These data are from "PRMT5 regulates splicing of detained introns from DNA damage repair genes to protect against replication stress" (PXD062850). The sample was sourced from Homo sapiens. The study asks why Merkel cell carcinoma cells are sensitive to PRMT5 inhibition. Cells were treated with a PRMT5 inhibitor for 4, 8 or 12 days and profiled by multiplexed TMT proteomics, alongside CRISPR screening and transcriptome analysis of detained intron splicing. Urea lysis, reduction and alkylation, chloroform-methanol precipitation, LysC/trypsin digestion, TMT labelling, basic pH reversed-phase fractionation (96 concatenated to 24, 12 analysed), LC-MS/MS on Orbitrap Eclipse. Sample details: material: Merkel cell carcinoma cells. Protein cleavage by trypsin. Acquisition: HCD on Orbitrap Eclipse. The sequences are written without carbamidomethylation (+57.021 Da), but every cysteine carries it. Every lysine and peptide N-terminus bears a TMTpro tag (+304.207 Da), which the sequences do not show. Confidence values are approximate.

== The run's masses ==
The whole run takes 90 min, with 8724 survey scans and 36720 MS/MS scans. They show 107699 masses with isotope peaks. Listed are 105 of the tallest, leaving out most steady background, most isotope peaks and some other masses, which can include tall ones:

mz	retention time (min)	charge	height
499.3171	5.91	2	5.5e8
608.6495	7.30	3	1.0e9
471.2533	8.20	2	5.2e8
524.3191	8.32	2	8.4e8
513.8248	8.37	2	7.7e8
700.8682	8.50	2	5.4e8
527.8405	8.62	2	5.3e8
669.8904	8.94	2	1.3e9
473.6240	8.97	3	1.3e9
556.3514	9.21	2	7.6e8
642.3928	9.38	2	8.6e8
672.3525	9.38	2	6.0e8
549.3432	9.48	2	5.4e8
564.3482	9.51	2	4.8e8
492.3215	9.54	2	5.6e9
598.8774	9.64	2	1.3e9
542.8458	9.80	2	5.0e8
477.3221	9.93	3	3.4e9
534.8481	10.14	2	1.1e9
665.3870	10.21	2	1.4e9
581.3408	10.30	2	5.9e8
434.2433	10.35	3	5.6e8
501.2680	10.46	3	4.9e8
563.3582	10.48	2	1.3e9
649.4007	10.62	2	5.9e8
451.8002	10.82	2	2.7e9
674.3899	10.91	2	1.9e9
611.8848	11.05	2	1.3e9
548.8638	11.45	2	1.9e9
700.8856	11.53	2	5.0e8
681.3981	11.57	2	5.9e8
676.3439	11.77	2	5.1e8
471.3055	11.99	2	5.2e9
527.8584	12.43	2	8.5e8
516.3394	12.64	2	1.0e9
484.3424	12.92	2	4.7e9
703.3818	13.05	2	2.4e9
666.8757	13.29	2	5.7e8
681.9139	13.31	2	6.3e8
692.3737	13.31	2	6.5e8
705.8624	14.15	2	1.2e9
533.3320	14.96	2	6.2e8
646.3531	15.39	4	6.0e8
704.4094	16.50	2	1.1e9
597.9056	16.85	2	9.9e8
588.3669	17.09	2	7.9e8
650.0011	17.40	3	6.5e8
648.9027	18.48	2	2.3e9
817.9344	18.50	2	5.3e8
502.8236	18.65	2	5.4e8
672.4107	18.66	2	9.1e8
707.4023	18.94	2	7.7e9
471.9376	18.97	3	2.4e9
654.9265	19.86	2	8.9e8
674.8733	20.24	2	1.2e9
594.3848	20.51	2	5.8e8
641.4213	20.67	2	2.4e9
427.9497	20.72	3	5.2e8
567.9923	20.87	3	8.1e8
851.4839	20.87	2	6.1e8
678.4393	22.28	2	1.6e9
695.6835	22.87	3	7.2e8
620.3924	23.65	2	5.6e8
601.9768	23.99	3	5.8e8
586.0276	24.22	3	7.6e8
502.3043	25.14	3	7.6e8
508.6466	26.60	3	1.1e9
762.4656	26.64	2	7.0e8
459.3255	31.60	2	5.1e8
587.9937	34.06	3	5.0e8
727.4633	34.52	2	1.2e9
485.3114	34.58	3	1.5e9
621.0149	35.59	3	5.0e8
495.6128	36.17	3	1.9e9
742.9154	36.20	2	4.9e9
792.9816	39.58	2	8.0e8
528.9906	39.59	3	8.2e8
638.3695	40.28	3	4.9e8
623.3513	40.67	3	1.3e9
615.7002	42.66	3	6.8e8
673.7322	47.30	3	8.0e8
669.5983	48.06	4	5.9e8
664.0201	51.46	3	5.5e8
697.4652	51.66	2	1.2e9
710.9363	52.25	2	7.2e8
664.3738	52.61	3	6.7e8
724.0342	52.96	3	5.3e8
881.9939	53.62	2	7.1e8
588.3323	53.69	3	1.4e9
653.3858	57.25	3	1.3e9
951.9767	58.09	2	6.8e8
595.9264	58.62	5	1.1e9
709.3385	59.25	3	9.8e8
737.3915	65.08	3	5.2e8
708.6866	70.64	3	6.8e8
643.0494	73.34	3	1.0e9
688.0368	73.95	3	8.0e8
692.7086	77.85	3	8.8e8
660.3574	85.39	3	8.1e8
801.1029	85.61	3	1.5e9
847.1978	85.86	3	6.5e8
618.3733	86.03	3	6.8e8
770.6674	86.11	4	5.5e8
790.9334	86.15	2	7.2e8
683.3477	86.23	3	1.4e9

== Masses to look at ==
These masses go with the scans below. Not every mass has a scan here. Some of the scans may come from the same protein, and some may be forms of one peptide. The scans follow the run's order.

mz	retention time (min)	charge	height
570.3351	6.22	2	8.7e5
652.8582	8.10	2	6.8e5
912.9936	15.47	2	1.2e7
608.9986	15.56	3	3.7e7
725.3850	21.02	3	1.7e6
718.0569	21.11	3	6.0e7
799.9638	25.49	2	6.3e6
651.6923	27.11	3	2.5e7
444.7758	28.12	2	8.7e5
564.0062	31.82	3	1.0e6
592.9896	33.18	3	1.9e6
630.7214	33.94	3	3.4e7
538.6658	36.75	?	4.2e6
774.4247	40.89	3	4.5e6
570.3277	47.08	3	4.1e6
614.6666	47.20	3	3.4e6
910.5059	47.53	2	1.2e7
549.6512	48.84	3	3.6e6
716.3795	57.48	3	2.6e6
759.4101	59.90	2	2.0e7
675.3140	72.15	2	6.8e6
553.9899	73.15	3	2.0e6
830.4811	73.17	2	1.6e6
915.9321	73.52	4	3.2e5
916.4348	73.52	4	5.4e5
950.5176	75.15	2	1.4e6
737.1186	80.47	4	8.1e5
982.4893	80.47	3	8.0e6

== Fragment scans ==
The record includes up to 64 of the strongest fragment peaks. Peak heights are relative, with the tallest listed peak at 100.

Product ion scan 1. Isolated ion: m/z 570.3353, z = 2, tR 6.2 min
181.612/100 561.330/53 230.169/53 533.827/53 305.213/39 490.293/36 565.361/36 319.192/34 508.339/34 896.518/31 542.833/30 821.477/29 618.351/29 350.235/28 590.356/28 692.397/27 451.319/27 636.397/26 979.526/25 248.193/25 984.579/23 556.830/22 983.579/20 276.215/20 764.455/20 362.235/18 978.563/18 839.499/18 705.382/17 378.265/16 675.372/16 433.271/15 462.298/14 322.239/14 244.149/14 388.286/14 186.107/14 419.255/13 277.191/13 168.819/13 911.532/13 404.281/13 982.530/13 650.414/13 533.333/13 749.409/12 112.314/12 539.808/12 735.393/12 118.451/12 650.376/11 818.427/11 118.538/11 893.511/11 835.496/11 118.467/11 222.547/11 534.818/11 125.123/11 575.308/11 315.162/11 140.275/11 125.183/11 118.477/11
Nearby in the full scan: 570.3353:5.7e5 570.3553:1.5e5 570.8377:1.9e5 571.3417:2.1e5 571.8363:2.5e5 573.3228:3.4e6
Likeliest peptide: no confident match

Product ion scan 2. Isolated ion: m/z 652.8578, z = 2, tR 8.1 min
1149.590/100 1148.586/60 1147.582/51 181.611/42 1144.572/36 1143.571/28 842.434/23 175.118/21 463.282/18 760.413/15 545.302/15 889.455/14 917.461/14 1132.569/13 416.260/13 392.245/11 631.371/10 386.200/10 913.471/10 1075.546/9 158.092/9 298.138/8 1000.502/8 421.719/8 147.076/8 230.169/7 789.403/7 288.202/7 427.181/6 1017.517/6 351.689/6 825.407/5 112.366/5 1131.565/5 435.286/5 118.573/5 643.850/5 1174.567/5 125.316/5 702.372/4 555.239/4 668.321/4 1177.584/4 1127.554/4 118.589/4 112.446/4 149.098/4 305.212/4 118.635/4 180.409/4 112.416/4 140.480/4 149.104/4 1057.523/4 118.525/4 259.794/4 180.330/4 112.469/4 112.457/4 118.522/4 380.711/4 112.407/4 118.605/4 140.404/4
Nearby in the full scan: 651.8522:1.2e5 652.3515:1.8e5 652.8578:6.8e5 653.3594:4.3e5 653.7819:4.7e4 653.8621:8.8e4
Likeliest peptide: SAPAEEQLR [almost certain, 99%]
Fragment ions:
y(1)-NH3: 158.092
y(1): 175.118
y(2): 288.202
PAE internal: 298.138
intact tag: 305.212
b(1): 392.245
y(3): 416.260
y(7)++: 421.719
PAEE internal: 427.181
a(2): 435.286
b(2): 463.282
y(4): 545.302
PAEEQ internal: 555.239
b(4): 631.371
precursor-H2O++: 643.850
PAEEQL internal: 668.321
b(5): 760.413
y(7)-NH3: 825.407
y(7): 842.434
b(6): 889.455
y(8): 913.471
b(7): 1017.517

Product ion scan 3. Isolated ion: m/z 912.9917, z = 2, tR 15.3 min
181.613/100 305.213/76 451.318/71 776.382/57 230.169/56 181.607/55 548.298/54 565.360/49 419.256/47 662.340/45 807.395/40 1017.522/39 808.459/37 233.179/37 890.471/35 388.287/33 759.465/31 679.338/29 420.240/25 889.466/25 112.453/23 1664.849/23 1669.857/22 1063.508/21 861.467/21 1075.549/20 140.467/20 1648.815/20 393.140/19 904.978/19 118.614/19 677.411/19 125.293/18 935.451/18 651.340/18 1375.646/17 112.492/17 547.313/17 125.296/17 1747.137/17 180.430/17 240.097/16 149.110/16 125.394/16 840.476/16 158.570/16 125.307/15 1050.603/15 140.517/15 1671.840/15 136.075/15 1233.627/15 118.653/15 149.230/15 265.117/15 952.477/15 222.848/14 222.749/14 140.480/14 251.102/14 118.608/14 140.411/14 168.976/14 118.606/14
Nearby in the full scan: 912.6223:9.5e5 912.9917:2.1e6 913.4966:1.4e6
Likeliest peptide: NQDNLQGWNK [almost certain, 99%]
Fragment ions:
intact tag: 305.213
b(1): 419.256
y(1): 451.318
b(2): 547.313
y(2): 565.360
b(3): 662.340
b(4): 776.382
y(4): 808.459
a(5): 861.467
b(5): 889.466
b(6): 1017.522

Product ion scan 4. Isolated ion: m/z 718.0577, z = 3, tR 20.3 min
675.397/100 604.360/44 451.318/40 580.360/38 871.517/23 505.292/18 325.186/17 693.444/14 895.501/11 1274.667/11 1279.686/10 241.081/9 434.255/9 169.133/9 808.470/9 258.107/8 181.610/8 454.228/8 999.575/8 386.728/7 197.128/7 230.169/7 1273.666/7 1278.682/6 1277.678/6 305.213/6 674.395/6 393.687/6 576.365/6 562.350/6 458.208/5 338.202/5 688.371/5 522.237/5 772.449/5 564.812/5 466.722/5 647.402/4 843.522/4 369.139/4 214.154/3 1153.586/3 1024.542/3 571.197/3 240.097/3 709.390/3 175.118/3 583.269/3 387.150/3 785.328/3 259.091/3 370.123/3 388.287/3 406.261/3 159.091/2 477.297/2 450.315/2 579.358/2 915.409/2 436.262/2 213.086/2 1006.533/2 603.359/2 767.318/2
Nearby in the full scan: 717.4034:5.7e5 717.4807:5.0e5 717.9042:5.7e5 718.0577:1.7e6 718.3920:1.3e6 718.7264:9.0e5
Likeliest peptide: EAVAPVQEESDLEK [almost certain, 99%]
Fragment ions:
PV-CO internal: 169.133
PV internal: 197.128
QE-H2O internal: 240.097
EE-H2O internal: 241.081
QE internal: 258.107
EE internal: 259.091
intact tag: 305.213
PVQ internal: 325.186
QEE-H2O internal: 369.139
QEE internal: 387.150
a(1): 406.261
b(1): 434.255
y(1): 451.318
PVQE internal: 454.228
a(2): 477.297
b(2): 505.292
y(2)-H2O: 562.350
a(3): 576.365
y(2): 580.360
PVQEE internal: 583.269
b(3): 604.360
a(4): 647.402
b(4): 675.397
y(3): 693.444
b(5): 772.449
y(4): 808.470
a(6): 843.522
b(6): 871.517
y(5): 895.501
b(7): 999.575
y(6)-H2O: 1006.533
y(6): 1024.542
y(7): 1153.586

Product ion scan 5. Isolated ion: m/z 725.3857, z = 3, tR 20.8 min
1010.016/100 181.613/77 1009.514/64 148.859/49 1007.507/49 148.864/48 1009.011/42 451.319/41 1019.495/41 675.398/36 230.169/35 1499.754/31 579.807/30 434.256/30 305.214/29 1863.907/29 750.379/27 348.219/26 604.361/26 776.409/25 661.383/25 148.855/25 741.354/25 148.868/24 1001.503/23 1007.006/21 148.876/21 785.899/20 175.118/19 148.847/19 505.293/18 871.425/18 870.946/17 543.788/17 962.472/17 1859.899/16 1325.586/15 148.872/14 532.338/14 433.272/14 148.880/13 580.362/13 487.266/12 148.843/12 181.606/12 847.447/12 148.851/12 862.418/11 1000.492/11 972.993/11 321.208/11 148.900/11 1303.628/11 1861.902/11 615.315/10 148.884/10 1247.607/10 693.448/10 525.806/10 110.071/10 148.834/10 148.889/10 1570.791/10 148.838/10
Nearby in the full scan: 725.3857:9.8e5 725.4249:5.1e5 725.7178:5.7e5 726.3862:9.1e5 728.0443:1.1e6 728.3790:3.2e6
Relative to scan 4, this peptide measures about 21.98 Da heavier. Recurring here: scan 4's b(1), b(2), b(3), b(4), y(1), y(2) and y(3).
Likeliest peptide: EAVAPVQEESDLEK + a sodium ion in place of a proton (+21.982 Da) (site open) [highly likely, 90%]
Fragment ions:
intact tag: 305.214
b(1): 434.256
y(1): 451.319
b(2): 505.293
y(2): 580.362
b(3): 604.361
b(4): 675.398
y(3): 693.448
y(10)++: 750.379
y(11)++: 785.899
y(13)++: 870.946
y(8): 1303.628
y(10): 1499.754
y(11): 1570.791

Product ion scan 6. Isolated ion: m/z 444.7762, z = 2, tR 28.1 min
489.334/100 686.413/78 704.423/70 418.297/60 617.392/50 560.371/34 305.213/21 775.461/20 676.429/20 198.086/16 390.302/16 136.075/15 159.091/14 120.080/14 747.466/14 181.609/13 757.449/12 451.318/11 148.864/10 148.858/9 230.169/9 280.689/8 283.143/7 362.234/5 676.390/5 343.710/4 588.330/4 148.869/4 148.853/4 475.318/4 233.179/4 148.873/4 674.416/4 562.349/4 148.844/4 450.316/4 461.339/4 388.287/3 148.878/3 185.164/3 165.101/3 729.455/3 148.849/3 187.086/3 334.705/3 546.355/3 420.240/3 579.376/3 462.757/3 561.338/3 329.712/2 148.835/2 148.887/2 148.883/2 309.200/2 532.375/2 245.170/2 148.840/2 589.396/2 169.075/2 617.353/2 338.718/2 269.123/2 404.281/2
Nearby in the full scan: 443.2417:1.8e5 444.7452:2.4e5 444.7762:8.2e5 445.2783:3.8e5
Likeliest peptide: unidentified

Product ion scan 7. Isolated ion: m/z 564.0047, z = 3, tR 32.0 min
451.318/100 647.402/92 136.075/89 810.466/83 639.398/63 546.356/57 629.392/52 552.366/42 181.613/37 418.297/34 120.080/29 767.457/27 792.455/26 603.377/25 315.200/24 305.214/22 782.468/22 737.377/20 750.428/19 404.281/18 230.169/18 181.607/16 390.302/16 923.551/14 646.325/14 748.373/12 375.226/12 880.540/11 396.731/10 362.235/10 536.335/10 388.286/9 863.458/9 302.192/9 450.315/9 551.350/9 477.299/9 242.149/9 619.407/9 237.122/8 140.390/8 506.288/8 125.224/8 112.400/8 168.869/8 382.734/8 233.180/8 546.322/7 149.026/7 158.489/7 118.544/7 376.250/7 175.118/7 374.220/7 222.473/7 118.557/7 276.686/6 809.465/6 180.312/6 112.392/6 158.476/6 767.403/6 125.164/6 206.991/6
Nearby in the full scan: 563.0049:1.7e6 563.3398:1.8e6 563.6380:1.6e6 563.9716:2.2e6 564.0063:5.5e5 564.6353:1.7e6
Likeliest peptide: IQTYLQSTK [almost certain, 99%]
Fragment ions:
immonium Y: 136.075
LQ internal: 242.149
y(2)++: 276.686
intact tag: 305.214
y(4)-H2O++: 375.226
a(1): 390.302
b(1): 418.297
y(1): 451.318
b(2): 546.356
y(2): 552.366
a(3): 619.407
b(3)-H2O: 629.392
y(3): 639.398
b(3): 647.402
y(4)-NH3: 750.428
y(4): 767.457
a(4): 782.468
b(4)-H2O: 792.455
b(4): 810.466
y(5): 880.540
b(5): 923.551

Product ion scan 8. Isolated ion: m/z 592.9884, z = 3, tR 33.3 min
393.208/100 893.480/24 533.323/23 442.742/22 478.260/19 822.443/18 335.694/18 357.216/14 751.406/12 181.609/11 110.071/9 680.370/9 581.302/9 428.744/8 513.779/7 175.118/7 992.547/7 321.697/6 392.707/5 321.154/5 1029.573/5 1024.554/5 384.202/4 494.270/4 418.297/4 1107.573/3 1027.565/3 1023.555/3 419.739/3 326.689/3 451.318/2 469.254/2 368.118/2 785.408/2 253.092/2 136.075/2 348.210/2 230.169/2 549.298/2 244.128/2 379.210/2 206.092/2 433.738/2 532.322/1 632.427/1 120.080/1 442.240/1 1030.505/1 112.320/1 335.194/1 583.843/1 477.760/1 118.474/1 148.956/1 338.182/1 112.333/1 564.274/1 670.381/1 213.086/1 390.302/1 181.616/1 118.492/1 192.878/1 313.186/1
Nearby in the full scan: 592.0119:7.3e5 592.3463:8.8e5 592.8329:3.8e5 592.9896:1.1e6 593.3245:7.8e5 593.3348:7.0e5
Likeliest peptide: LDHDVAAAVSGVYR [almost certain, 99%]
Fragment ions:
immonium H: 110.071
immonium Y: 136.075
y(1): 175.118
VSG internal: 244.128
DH internal: 253.092
VAAA internal: 313.186
y(2)-NH3: 321.154
b(3)-H2O++: 326.689
b(3)++: 335.694
y(2): 338.182
DHD internal: 368.118
b(4)-H2O++: 384.202
a(1): 390.302
b(4)++: 393.208
b(1): 418.297
b(5)-H2O++: 433.738
b(5)++: 442.742
b(6)-H2O++: 469.254
b(6)++: 478.260
y(4): 494.270
b(7)++: 513.779
b(2): 533.323
b(8)++: 549.298
y(5)-NH3: 564.274
y(5): 581.302
b(3): 670.381
y(6): 680.370
y(7): 751.406
b(4): 785.408
y(8): 822.443
y(9): 893.480
y(10): 992.547
y(11): 1107.573

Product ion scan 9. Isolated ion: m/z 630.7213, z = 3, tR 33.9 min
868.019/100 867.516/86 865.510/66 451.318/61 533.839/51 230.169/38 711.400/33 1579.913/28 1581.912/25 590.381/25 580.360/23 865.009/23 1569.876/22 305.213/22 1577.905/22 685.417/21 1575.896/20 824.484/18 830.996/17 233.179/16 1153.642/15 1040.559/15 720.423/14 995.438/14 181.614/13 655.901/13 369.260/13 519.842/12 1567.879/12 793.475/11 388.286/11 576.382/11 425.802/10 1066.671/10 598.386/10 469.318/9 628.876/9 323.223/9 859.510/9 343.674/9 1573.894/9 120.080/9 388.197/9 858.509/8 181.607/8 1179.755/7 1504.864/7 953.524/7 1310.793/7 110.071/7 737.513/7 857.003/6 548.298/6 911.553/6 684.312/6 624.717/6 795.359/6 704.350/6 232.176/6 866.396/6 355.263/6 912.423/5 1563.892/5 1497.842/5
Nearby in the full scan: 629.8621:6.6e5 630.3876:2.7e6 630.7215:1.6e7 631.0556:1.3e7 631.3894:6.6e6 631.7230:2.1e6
Likeliest peptide: KLSEIMEK [almost certain, 99%]
Fragment ions:
intact tag: 305.213
b(1)++: 369.260
b(2)++: 425.802
y(1): 451.318
b(3)++: 469.318
b(4)++: 533.839
y(2): 580.360
b(5)++: 590.381
precursor-H2O+++: 624.717
b(6)++: 655.901
y(3): 711.400
b(7)++: 720.423
b(1): 737.513
y(4): 824.484
y(5): 953.524
y(6): 1040.559
b(4): 1066.671
y(7): 1153.642
b(5): 1179.755
b(6): 1310.793
Probably co-isolated: DGASCAELVSFK (3+), giving b(3) 548.298, y(2) 598.386, y(3) 685.417, b(5) 795.359, b(6) 866.396, b(7) 995.438

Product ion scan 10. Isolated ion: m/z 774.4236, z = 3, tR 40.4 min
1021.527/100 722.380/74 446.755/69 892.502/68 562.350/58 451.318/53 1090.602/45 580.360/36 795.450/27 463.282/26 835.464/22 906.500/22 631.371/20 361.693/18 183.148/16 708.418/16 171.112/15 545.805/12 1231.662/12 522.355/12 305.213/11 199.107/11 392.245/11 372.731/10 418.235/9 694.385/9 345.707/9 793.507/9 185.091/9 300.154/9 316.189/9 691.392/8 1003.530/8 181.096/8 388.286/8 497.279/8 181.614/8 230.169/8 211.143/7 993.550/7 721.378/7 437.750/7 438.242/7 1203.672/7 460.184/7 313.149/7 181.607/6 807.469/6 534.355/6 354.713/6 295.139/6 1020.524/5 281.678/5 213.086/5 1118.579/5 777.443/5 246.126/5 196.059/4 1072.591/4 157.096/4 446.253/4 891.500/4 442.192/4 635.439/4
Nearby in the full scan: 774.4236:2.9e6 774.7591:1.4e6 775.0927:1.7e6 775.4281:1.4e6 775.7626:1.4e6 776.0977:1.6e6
Likeliest peptide: SAVCIADPLPTPSQEK [almost certain, 99%]
Fragment ions:
PS-CO internal: 157.096
AV internal: 171.112
PT-H2O internal: 181.096
PL-CO internal: 183.148
PS internal: 185.091
PT internal: 199.107
PL internal: 211.143
DP internal: 213.086
y(2)-H2O++: 281.678
PSQ-H2O internal: 295.139
IAD internal: 300.154
intact tag: 305.213
PSQ internal: 313.149
y(3)-H2O++: 345.707
y(3)++: 354.713
b(1): 392.245
y(5)-H2O++: 437.750
y(5)-NH3++: 438.242
PSQE internal: 442.192
y(5)++: 446.755
y(1): 451.318
CIAD internal: 460.184
b(2): 463.282
y(6)++: 497.279
a(3): 534.355
y(7)++: 545.805
b(3): 562.350
y(2): 580.360
y(3)-NH3: 691.392
a(4): 694.385
y(3): 708.418
b(4): 722.380
y(4)-H2O: 777.443
y(4): 795.450
a(5): 807.469
b(5): 835.464
y(5): 892.502
b(6): 906.500
y(6): 993.550
b(7): 1021.527
y(7)-H2O: 1072.591
y(7): 1090.602
b(8): 1118.579
a(9): 1203.672
b(9): 1231.662

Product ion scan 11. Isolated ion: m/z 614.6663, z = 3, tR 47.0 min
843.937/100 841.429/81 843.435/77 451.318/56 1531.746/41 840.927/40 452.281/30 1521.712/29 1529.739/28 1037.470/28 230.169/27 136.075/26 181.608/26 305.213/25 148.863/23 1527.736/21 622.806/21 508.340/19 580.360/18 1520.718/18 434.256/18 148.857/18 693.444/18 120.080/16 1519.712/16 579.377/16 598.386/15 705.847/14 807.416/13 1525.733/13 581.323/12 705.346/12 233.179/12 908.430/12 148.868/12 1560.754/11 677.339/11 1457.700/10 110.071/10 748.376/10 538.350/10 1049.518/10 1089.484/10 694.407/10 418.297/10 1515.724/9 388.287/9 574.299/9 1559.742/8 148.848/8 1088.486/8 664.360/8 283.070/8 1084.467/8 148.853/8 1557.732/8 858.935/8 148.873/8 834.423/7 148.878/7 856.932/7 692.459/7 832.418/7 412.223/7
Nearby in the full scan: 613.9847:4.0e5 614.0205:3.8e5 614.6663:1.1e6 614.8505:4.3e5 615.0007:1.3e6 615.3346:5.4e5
Likeliest peptide: EFLVAGGEDFK, carrying a sodium ion in place of a proton (+21.982 Da) at an undetermined site [about even, 40%]
Fragment ions:
immonium F: 120.080
intact tag: 305.213
b(1): 434.256
y(1): 451.318
b(2): 581.323
y(2): 598.386
b(3): 694.407
y(7): 1049.518

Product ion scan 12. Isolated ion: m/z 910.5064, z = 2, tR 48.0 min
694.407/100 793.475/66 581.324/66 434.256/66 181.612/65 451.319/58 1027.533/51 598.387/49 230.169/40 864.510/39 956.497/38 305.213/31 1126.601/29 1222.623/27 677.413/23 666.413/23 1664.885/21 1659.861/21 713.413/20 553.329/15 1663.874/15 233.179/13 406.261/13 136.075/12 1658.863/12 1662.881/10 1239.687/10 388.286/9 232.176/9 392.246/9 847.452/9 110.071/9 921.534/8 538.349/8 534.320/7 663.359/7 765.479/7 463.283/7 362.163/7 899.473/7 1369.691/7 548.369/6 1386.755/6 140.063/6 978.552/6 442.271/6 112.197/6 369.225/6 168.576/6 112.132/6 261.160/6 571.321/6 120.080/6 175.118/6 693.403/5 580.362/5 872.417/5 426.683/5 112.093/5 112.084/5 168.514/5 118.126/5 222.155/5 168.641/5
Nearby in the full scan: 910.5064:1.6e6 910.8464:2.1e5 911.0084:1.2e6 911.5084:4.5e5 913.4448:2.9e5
Likeliest peptide: EFLVAGGEDFK [almost certain, 99%]
Fragment ions:
immonium F: 120.080
FL internal: 261.160
intact tag: 305.213
a(1): 406.261
b(1): 434.256
y(1): 451.319
a(2): 553.329
b(2): 581.324
y(2): 598.387
a(3): 666.413
b(3): 694.407
y(3): 713.413
a(4): 765.479
b(4): 793.475
b(5): 864.510
y(5): 899.473
b(6): 921.534
y(6): 956.497
b(7): 978.552
y(7): 1027.533
y(8): 1126.601
b(9): 1222.623
y(9): 1239.687
b(10): 1369.691
y(10): 1386.755

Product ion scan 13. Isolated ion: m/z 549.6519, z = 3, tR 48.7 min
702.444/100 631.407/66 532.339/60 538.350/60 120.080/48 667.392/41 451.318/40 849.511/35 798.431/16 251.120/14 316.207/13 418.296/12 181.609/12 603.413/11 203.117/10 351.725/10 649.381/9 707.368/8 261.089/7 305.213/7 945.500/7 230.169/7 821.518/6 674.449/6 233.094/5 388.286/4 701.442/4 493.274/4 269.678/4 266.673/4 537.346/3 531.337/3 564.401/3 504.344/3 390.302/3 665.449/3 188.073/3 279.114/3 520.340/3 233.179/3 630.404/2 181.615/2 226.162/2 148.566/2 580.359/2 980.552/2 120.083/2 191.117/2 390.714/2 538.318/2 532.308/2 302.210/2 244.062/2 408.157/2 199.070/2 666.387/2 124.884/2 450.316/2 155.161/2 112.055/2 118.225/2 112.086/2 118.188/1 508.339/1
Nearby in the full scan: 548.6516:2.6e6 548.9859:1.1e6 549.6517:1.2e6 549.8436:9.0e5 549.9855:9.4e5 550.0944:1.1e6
Likeliest peptide: LNVAFMESK [almost certain, 99%]
Fragment ions:
immonium F: 120.080
y(1)++: 226.162
ME-CO internal: 233.094
FM-CO internal: 251.120
ME internal: 261.089
y(2)++: 269.678
FM internal: 279.114
intact tag: 305.213
a(1): 390.302
y(4)-H2O++: 390.714
FME internal: 408.157
b(1): 418.296
y(1): 451.318
a(2): 504.344
y(2)-H2O: 520.340
b(2): 532.339
y(2): 538.350
a(3): 603.413
b(3): 631.407
y(3)-H2O: 649.381
y(3): 667.392
a(4): 674.449
b(4): 702.444
y(4): 798.431
a(5): 821.518
b(5): 849.511
y(5): 945.500
b(6): 980.552

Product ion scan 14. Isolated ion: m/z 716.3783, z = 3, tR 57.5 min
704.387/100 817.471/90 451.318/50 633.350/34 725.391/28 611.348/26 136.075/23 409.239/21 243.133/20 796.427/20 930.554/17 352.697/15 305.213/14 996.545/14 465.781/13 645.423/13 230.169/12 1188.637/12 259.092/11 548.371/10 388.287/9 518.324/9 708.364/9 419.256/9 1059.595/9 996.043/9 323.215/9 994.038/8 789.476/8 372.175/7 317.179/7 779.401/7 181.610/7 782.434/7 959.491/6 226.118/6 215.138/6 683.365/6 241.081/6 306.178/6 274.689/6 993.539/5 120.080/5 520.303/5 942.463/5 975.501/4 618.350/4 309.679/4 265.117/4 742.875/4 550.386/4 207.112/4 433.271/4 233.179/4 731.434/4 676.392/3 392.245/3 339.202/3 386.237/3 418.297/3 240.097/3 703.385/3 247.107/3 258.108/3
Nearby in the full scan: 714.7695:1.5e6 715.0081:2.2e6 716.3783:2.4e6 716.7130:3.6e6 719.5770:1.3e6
Likeliest peptide: NVDAILEEYANCK [almost certain, 99%]
Fragment ions:
immonium Y: 136.075
LE-CO internal: 215.138
EE-H2O internal: 241.081
LE internal: 243.133
EE internal: 259.092
intact tag: 305.213
y(2)++: 306.178
LEE internal: 372.175
b(1): 419.256
y(1): 451.318
b(2): 518.324
y(2): 611.348
b(3): 633.350
a(4): 676.392
b(4): 704.387
y(3)-NH3: 708.364
y(3): 725.391
y(4)-NH3: 779.401
a(5): 789.476
y(4): 796.427
b(5): 817.471
b(6): 930.554
y(5)-NH3: 942.463
y(5): 959.491
b(7): 1059.595
b(8): 1188.637

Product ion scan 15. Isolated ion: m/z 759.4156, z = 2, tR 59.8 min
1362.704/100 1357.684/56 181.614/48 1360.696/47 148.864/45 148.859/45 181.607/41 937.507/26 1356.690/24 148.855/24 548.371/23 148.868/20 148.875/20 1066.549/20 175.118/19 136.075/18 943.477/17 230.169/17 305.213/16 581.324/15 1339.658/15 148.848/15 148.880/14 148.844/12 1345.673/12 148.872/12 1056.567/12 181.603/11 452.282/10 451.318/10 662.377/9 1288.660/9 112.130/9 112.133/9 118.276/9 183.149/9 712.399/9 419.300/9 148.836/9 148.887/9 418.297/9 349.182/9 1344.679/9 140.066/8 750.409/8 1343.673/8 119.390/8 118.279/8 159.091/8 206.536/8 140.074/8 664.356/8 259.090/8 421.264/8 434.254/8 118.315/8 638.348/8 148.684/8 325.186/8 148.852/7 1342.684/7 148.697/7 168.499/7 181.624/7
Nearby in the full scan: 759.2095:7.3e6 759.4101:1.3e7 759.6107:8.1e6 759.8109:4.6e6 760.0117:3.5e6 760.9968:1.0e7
Likeliest peptide: FEFQSLLSSR [highly likely, 90%]
Fragment ions:
y(1): 175.118
intact tag: 305.213
y(3): 349.182
b(1): 452.282
b(2): 581.324
y(6): 662.377
precursor-H2O++: 750.409
y(8): 937.507
b(5): 943.477
b(6): 1056.567
y(9): 1066.549

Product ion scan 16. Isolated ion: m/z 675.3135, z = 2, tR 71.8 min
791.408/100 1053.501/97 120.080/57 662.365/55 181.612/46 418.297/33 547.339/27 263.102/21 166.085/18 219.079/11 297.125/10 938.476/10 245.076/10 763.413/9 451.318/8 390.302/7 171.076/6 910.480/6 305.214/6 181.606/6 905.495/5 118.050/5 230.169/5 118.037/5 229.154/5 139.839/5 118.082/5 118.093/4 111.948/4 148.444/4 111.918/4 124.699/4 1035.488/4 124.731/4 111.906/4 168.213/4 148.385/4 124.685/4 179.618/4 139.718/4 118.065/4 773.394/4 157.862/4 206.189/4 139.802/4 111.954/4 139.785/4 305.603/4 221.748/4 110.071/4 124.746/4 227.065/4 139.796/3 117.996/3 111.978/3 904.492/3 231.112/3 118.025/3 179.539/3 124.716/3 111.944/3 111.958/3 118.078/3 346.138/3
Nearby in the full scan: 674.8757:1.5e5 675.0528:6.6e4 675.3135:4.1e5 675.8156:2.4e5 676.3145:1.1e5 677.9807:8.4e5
Likeliest peptide: LEDEFDMF [almost certain, 99%]
Fragment ions:
immonium F: 120.080
y(1): 166.085
ED-H2O internal: 227.065
ED internal: 245.076
FD internal: 263.102
y(2): 297.125
intact tag: 305.214
a(1): 390.302
b(1): 418.297
b(2): 547.339
b(3): 662.365
a(4): 763.413
b(4)-H2O: 773.394
b(4): 791.408
a(5): 910.480
b(5): 938.476
b(6)-H2O: 1035.488
b(6): 1053.501

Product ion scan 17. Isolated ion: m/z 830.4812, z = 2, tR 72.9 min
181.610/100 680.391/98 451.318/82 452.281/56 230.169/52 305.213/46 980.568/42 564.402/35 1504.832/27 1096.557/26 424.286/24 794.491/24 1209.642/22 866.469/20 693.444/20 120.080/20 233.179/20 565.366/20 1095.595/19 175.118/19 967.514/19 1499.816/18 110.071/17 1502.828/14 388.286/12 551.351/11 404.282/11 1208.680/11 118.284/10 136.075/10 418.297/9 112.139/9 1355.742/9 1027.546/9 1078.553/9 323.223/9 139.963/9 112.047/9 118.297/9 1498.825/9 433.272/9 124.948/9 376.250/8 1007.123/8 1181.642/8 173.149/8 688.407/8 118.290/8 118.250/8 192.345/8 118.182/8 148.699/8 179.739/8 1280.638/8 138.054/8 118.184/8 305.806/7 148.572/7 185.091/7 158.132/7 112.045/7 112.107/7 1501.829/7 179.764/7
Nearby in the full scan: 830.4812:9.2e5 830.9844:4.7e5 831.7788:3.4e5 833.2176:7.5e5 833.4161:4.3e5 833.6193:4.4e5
Likeliest peptide: FLDWTELK [almost certain, 99%]
Fragment ions:
immonium F: 120.080
intact tag: 305.213
a(1): 424.286
y(1): 451.318
b(1): 452.281
y(2): 564.402
b(2): 565.366
b(3): 680.391
y(3): 693.444
y(4): 794.491
b(4): 866.469
b(5): 967.514
y(5): 980.568
b(6)-H2O: 1078.553
y(6): 1095.595
b(6): 1096.557
a(7): 1181.642
y(7): 1208.680
b(7): 1209.642

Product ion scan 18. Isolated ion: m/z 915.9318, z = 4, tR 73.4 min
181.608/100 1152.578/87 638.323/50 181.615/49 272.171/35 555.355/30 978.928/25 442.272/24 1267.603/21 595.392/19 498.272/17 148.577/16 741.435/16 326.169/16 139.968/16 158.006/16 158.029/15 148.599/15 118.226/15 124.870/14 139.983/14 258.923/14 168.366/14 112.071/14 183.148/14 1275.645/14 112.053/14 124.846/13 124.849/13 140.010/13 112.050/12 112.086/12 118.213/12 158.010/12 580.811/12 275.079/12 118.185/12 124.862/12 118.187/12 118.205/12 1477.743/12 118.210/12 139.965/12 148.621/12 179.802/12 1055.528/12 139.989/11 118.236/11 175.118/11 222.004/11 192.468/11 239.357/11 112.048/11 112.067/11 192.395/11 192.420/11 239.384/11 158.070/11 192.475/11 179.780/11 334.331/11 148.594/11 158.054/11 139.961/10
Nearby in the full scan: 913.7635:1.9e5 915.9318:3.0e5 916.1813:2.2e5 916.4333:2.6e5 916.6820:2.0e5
Likeliest peptide: HLWNGTFDYENCDINPLDPGECNPLIPR [highly likely, 90%]
Fragment ions:
immonium R-NH3: 112.086
y(1): 175.118
y(2): 272.171
PLD internal: 326.169
b(1): 442.272
b(6)-H2O++: 498.272
b(2): 555.355
b(7)++: 580.811
y(5): 595.392
b(8)++: 638.323
b(3): 741.435
b(13)++: 978.928
y(9): 1055.528
y(10): 1152.578
y(11): 1267.603
b(8): 1275.645
y(13): 1477.743

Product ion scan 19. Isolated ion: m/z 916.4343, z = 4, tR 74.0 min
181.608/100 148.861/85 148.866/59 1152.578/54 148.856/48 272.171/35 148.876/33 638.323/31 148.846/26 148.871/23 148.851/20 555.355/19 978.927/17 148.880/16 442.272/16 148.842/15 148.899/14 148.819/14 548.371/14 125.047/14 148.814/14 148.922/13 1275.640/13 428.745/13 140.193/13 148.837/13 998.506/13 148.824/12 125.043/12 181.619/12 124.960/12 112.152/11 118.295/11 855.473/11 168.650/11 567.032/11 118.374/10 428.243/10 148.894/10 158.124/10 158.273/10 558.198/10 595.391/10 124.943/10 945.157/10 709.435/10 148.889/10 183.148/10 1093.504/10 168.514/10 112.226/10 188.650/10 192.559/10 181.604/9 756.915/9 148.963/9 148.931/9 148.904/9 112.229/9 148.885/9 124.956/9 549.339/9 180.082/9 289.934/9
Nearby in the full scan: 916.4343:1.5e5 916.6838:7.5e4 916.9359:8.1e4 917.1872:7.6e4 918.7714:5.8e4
Likeliest peptide: HLWNGTFDYENCDINPLDPGECNPLIPR picked at isotope +2 [highly likely, 90%]
Fragment ions:
y(2): 272.171
b(4)++: 428.243
b(4)++ 13C: 428.745
b(1): 442.272
b(2): 555.355
PGECN internal: 558.198
y(5): 595.391
b(8)++: 638.323
y(6): 709.435
b(4): 855.473
b(13)++: 978.927
y(8): 998.506
y(10): 1152.578
b(8): 1275.640

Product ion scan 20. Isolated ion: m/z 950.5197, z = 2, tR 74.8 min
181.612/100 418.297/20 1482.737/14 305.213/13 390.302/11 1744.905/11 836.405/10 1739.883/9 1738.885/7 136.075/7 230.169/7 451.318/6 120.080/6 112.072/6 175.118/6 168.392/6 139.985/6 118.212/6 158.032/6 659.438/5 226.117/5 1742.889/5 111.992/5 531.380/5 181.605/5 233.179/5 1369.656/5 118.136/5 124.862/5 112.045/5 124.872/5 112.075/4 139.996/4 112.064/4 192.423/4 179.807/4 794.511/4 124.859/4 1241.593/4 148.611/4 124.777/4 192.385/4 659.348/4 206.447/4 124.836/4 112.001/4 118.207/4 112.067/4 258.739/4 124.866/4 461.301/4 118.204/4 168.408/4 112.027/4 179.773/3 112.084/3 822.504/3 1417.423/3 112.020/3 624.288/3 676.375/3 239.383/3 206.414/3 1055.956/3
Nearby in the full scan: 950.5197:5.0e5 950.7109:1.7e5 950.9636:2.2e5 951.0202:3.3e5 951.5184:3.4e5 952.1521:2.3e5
Likeliest peptide: ILQYLECPQYLR [almost certain, 99%]
Fragment ions:
immonium Y: 136.075
y(1): 175.118
intact tag: 305.213
a(1): 390.302
b(1): 418.297
b(2): 531.380
y(5)-NH3: 659.348
b(3): 659.438
y(5): 676.375
a(4): 794.511
b(4): 822.504
y(6): 836.405
y(9): 1241.593
y(10): 1369.656
y(11): 1482.737

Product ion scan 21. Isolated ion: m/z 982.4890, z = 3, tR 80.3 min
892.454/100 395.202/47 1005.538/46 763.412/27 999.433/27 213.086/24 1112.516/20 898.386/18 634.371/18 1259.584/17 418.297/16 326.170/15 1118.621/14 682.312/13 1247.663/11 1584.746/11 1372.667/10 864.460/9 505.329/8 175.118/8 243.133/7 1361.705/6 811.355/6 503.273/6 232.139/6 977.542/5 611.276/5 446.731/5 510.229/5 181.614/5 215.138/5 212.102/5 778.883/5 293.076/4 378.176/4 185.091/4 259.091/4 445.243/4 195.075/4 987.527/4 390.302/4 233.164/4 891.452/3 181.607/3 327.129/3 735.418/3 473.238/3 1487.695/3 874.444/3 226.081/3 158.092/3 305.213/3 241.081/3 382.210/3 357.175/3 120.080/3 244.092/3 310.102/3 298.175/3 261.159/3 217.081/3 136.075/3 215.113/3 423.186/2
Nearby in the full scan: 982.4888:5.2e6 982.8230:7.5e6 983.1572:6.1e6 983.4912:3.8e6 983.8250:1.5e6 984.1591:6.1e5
Likeliest peptide: LSEEEILENPDLFLTSEATDYGR [almost certain, 99%]
Fragment ions:
immonium F: 120.080
immonium Y: 136.075
y(1)-NH3: 158.092
y(1): 175.118
PD-CO internal: 185.091
NP internal: 212.102
PD internal: 213.086
y(2)-NH3: 215.113
LT internal: 215.138
SE internal: 217.081
EN-H2O internal: 226.081
y(2): 232.139
LF-CO internal: 233.164
EE-H2O internal: 241.081
EI internal: 243.133
EN internal: 244.092
EE internal: 259.091
LF internal: 261.159
intact tag: 305.213
PDL internal: 326.170
NPD internal: 327.129
LEN internal: 357.175
y(3)-NH3: 378.176
a(1): 390.302
y(3): 395.202
b(1): 418.297
PDLF internal: 473.238
b(2): 505.329
y(4): 510.229
y(5): 611.276
b(3): 634.371
y(6): 682.312
a(4): 735.418
b(4): 763.412
y(7): 811.355
a(5): 864.460
b(5)-H2O: 874.444
b(5): 892.454
y(8): 898.386
a(6): 977.542
b(6)-H2O: 987.527
y(9): 999.433
b(6): 1005.538
y(10): 1112.516
b(7): 1118.621
b(8): 1247.663
y(11): 1259.584
b(9): 1361.705
y(12): 1372.667
y(13): 1487.695
y(14): 1584.746

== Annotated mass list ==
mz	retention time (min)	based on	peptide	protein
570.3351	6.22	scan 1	no label	-
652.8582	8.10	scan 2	SAPAEEQLR	PINX1
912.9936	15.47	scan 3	NQDNLQGWNK	CMPK1
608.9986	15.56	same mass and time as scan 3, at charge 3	NQDNLQGWNK	CMPK1
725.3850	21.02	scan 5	EAVAPVQEESDLEK and a sodium ion in place of a proton (+21.982 Da), position not fixed by the fragments	DYNC1I2
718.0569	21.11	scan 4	EAVAPVQEESDLEK	DYNC1I2
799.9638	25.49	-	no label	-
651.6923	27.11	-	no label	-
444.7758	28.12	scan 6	no label	-
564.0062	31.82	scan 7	IQTYLQSTK	CMPK1
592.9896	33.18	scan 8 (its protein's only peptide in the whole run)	LDHDVAAAVSGVYR	BLOC1S3 (rests on one peptide)
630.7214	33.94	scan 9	KLSEIMEK	AK1
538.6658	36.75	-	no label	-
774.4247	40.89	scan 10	SAVCIADPLPTPSQEK	POP1
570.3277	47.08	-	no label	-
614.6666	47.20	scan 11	EFLVAGGEDFK with a sodium ion in place of a proton (+21.982 Da); the site is not settled (only a guess)	STRAP (or a close relative), if the peptide is right
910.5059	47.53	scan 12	EFLVAGGEDFK	STRAP (or a close relative)
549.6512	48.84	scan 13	LNVAFMESK	SVIL
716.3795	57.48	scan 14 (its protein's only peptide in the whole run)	NVDAILEEYANCK	MORF4L2 (rests on one peptide)
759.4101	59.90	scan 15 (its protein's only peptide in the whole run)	FEFQSLLSSR	PLPP6 (rests on one peptide)
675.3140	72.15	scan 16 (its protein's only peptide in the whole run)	LEDEFDMF	TOM1 (rests on one peptide)
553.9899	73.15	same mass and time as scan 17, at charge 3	FLDWTELK	SVIL
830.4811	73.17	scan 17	FLDWTELK	SVIL
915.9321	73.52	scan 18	HLWNGTFDYENCDINPLDPGECNPLIPR	SVIL
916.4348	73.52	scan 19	HLWNGTFDYENCDINPLDPGECNPLIPR picked at isotope +2	SVIL
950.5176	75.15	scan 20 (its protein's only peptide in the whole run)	ILQYLECPQYLR	SPOUT1 (rests on one peptide)
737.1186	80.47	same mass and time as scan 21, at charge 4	LSEEEILENPDLFLTSEATDYGR	RCN2
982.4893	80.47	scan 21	LSEEEILENPDLFLTSEATDYGR	RCN2

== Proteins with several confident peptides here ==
- Scans 3 and 7: 2 peptides of UMP-CMP kinase (CMPK1, P30085). These scans cover residues 97-106 and 152-160 of its 196 residues.
- Scans 13, 17, 18 and 19: 3 peptides of Supervillin (SVIL, O95425). These scans cover residues 1383-1391, 1625-1652 and 1679-1686 of its 2214 residues.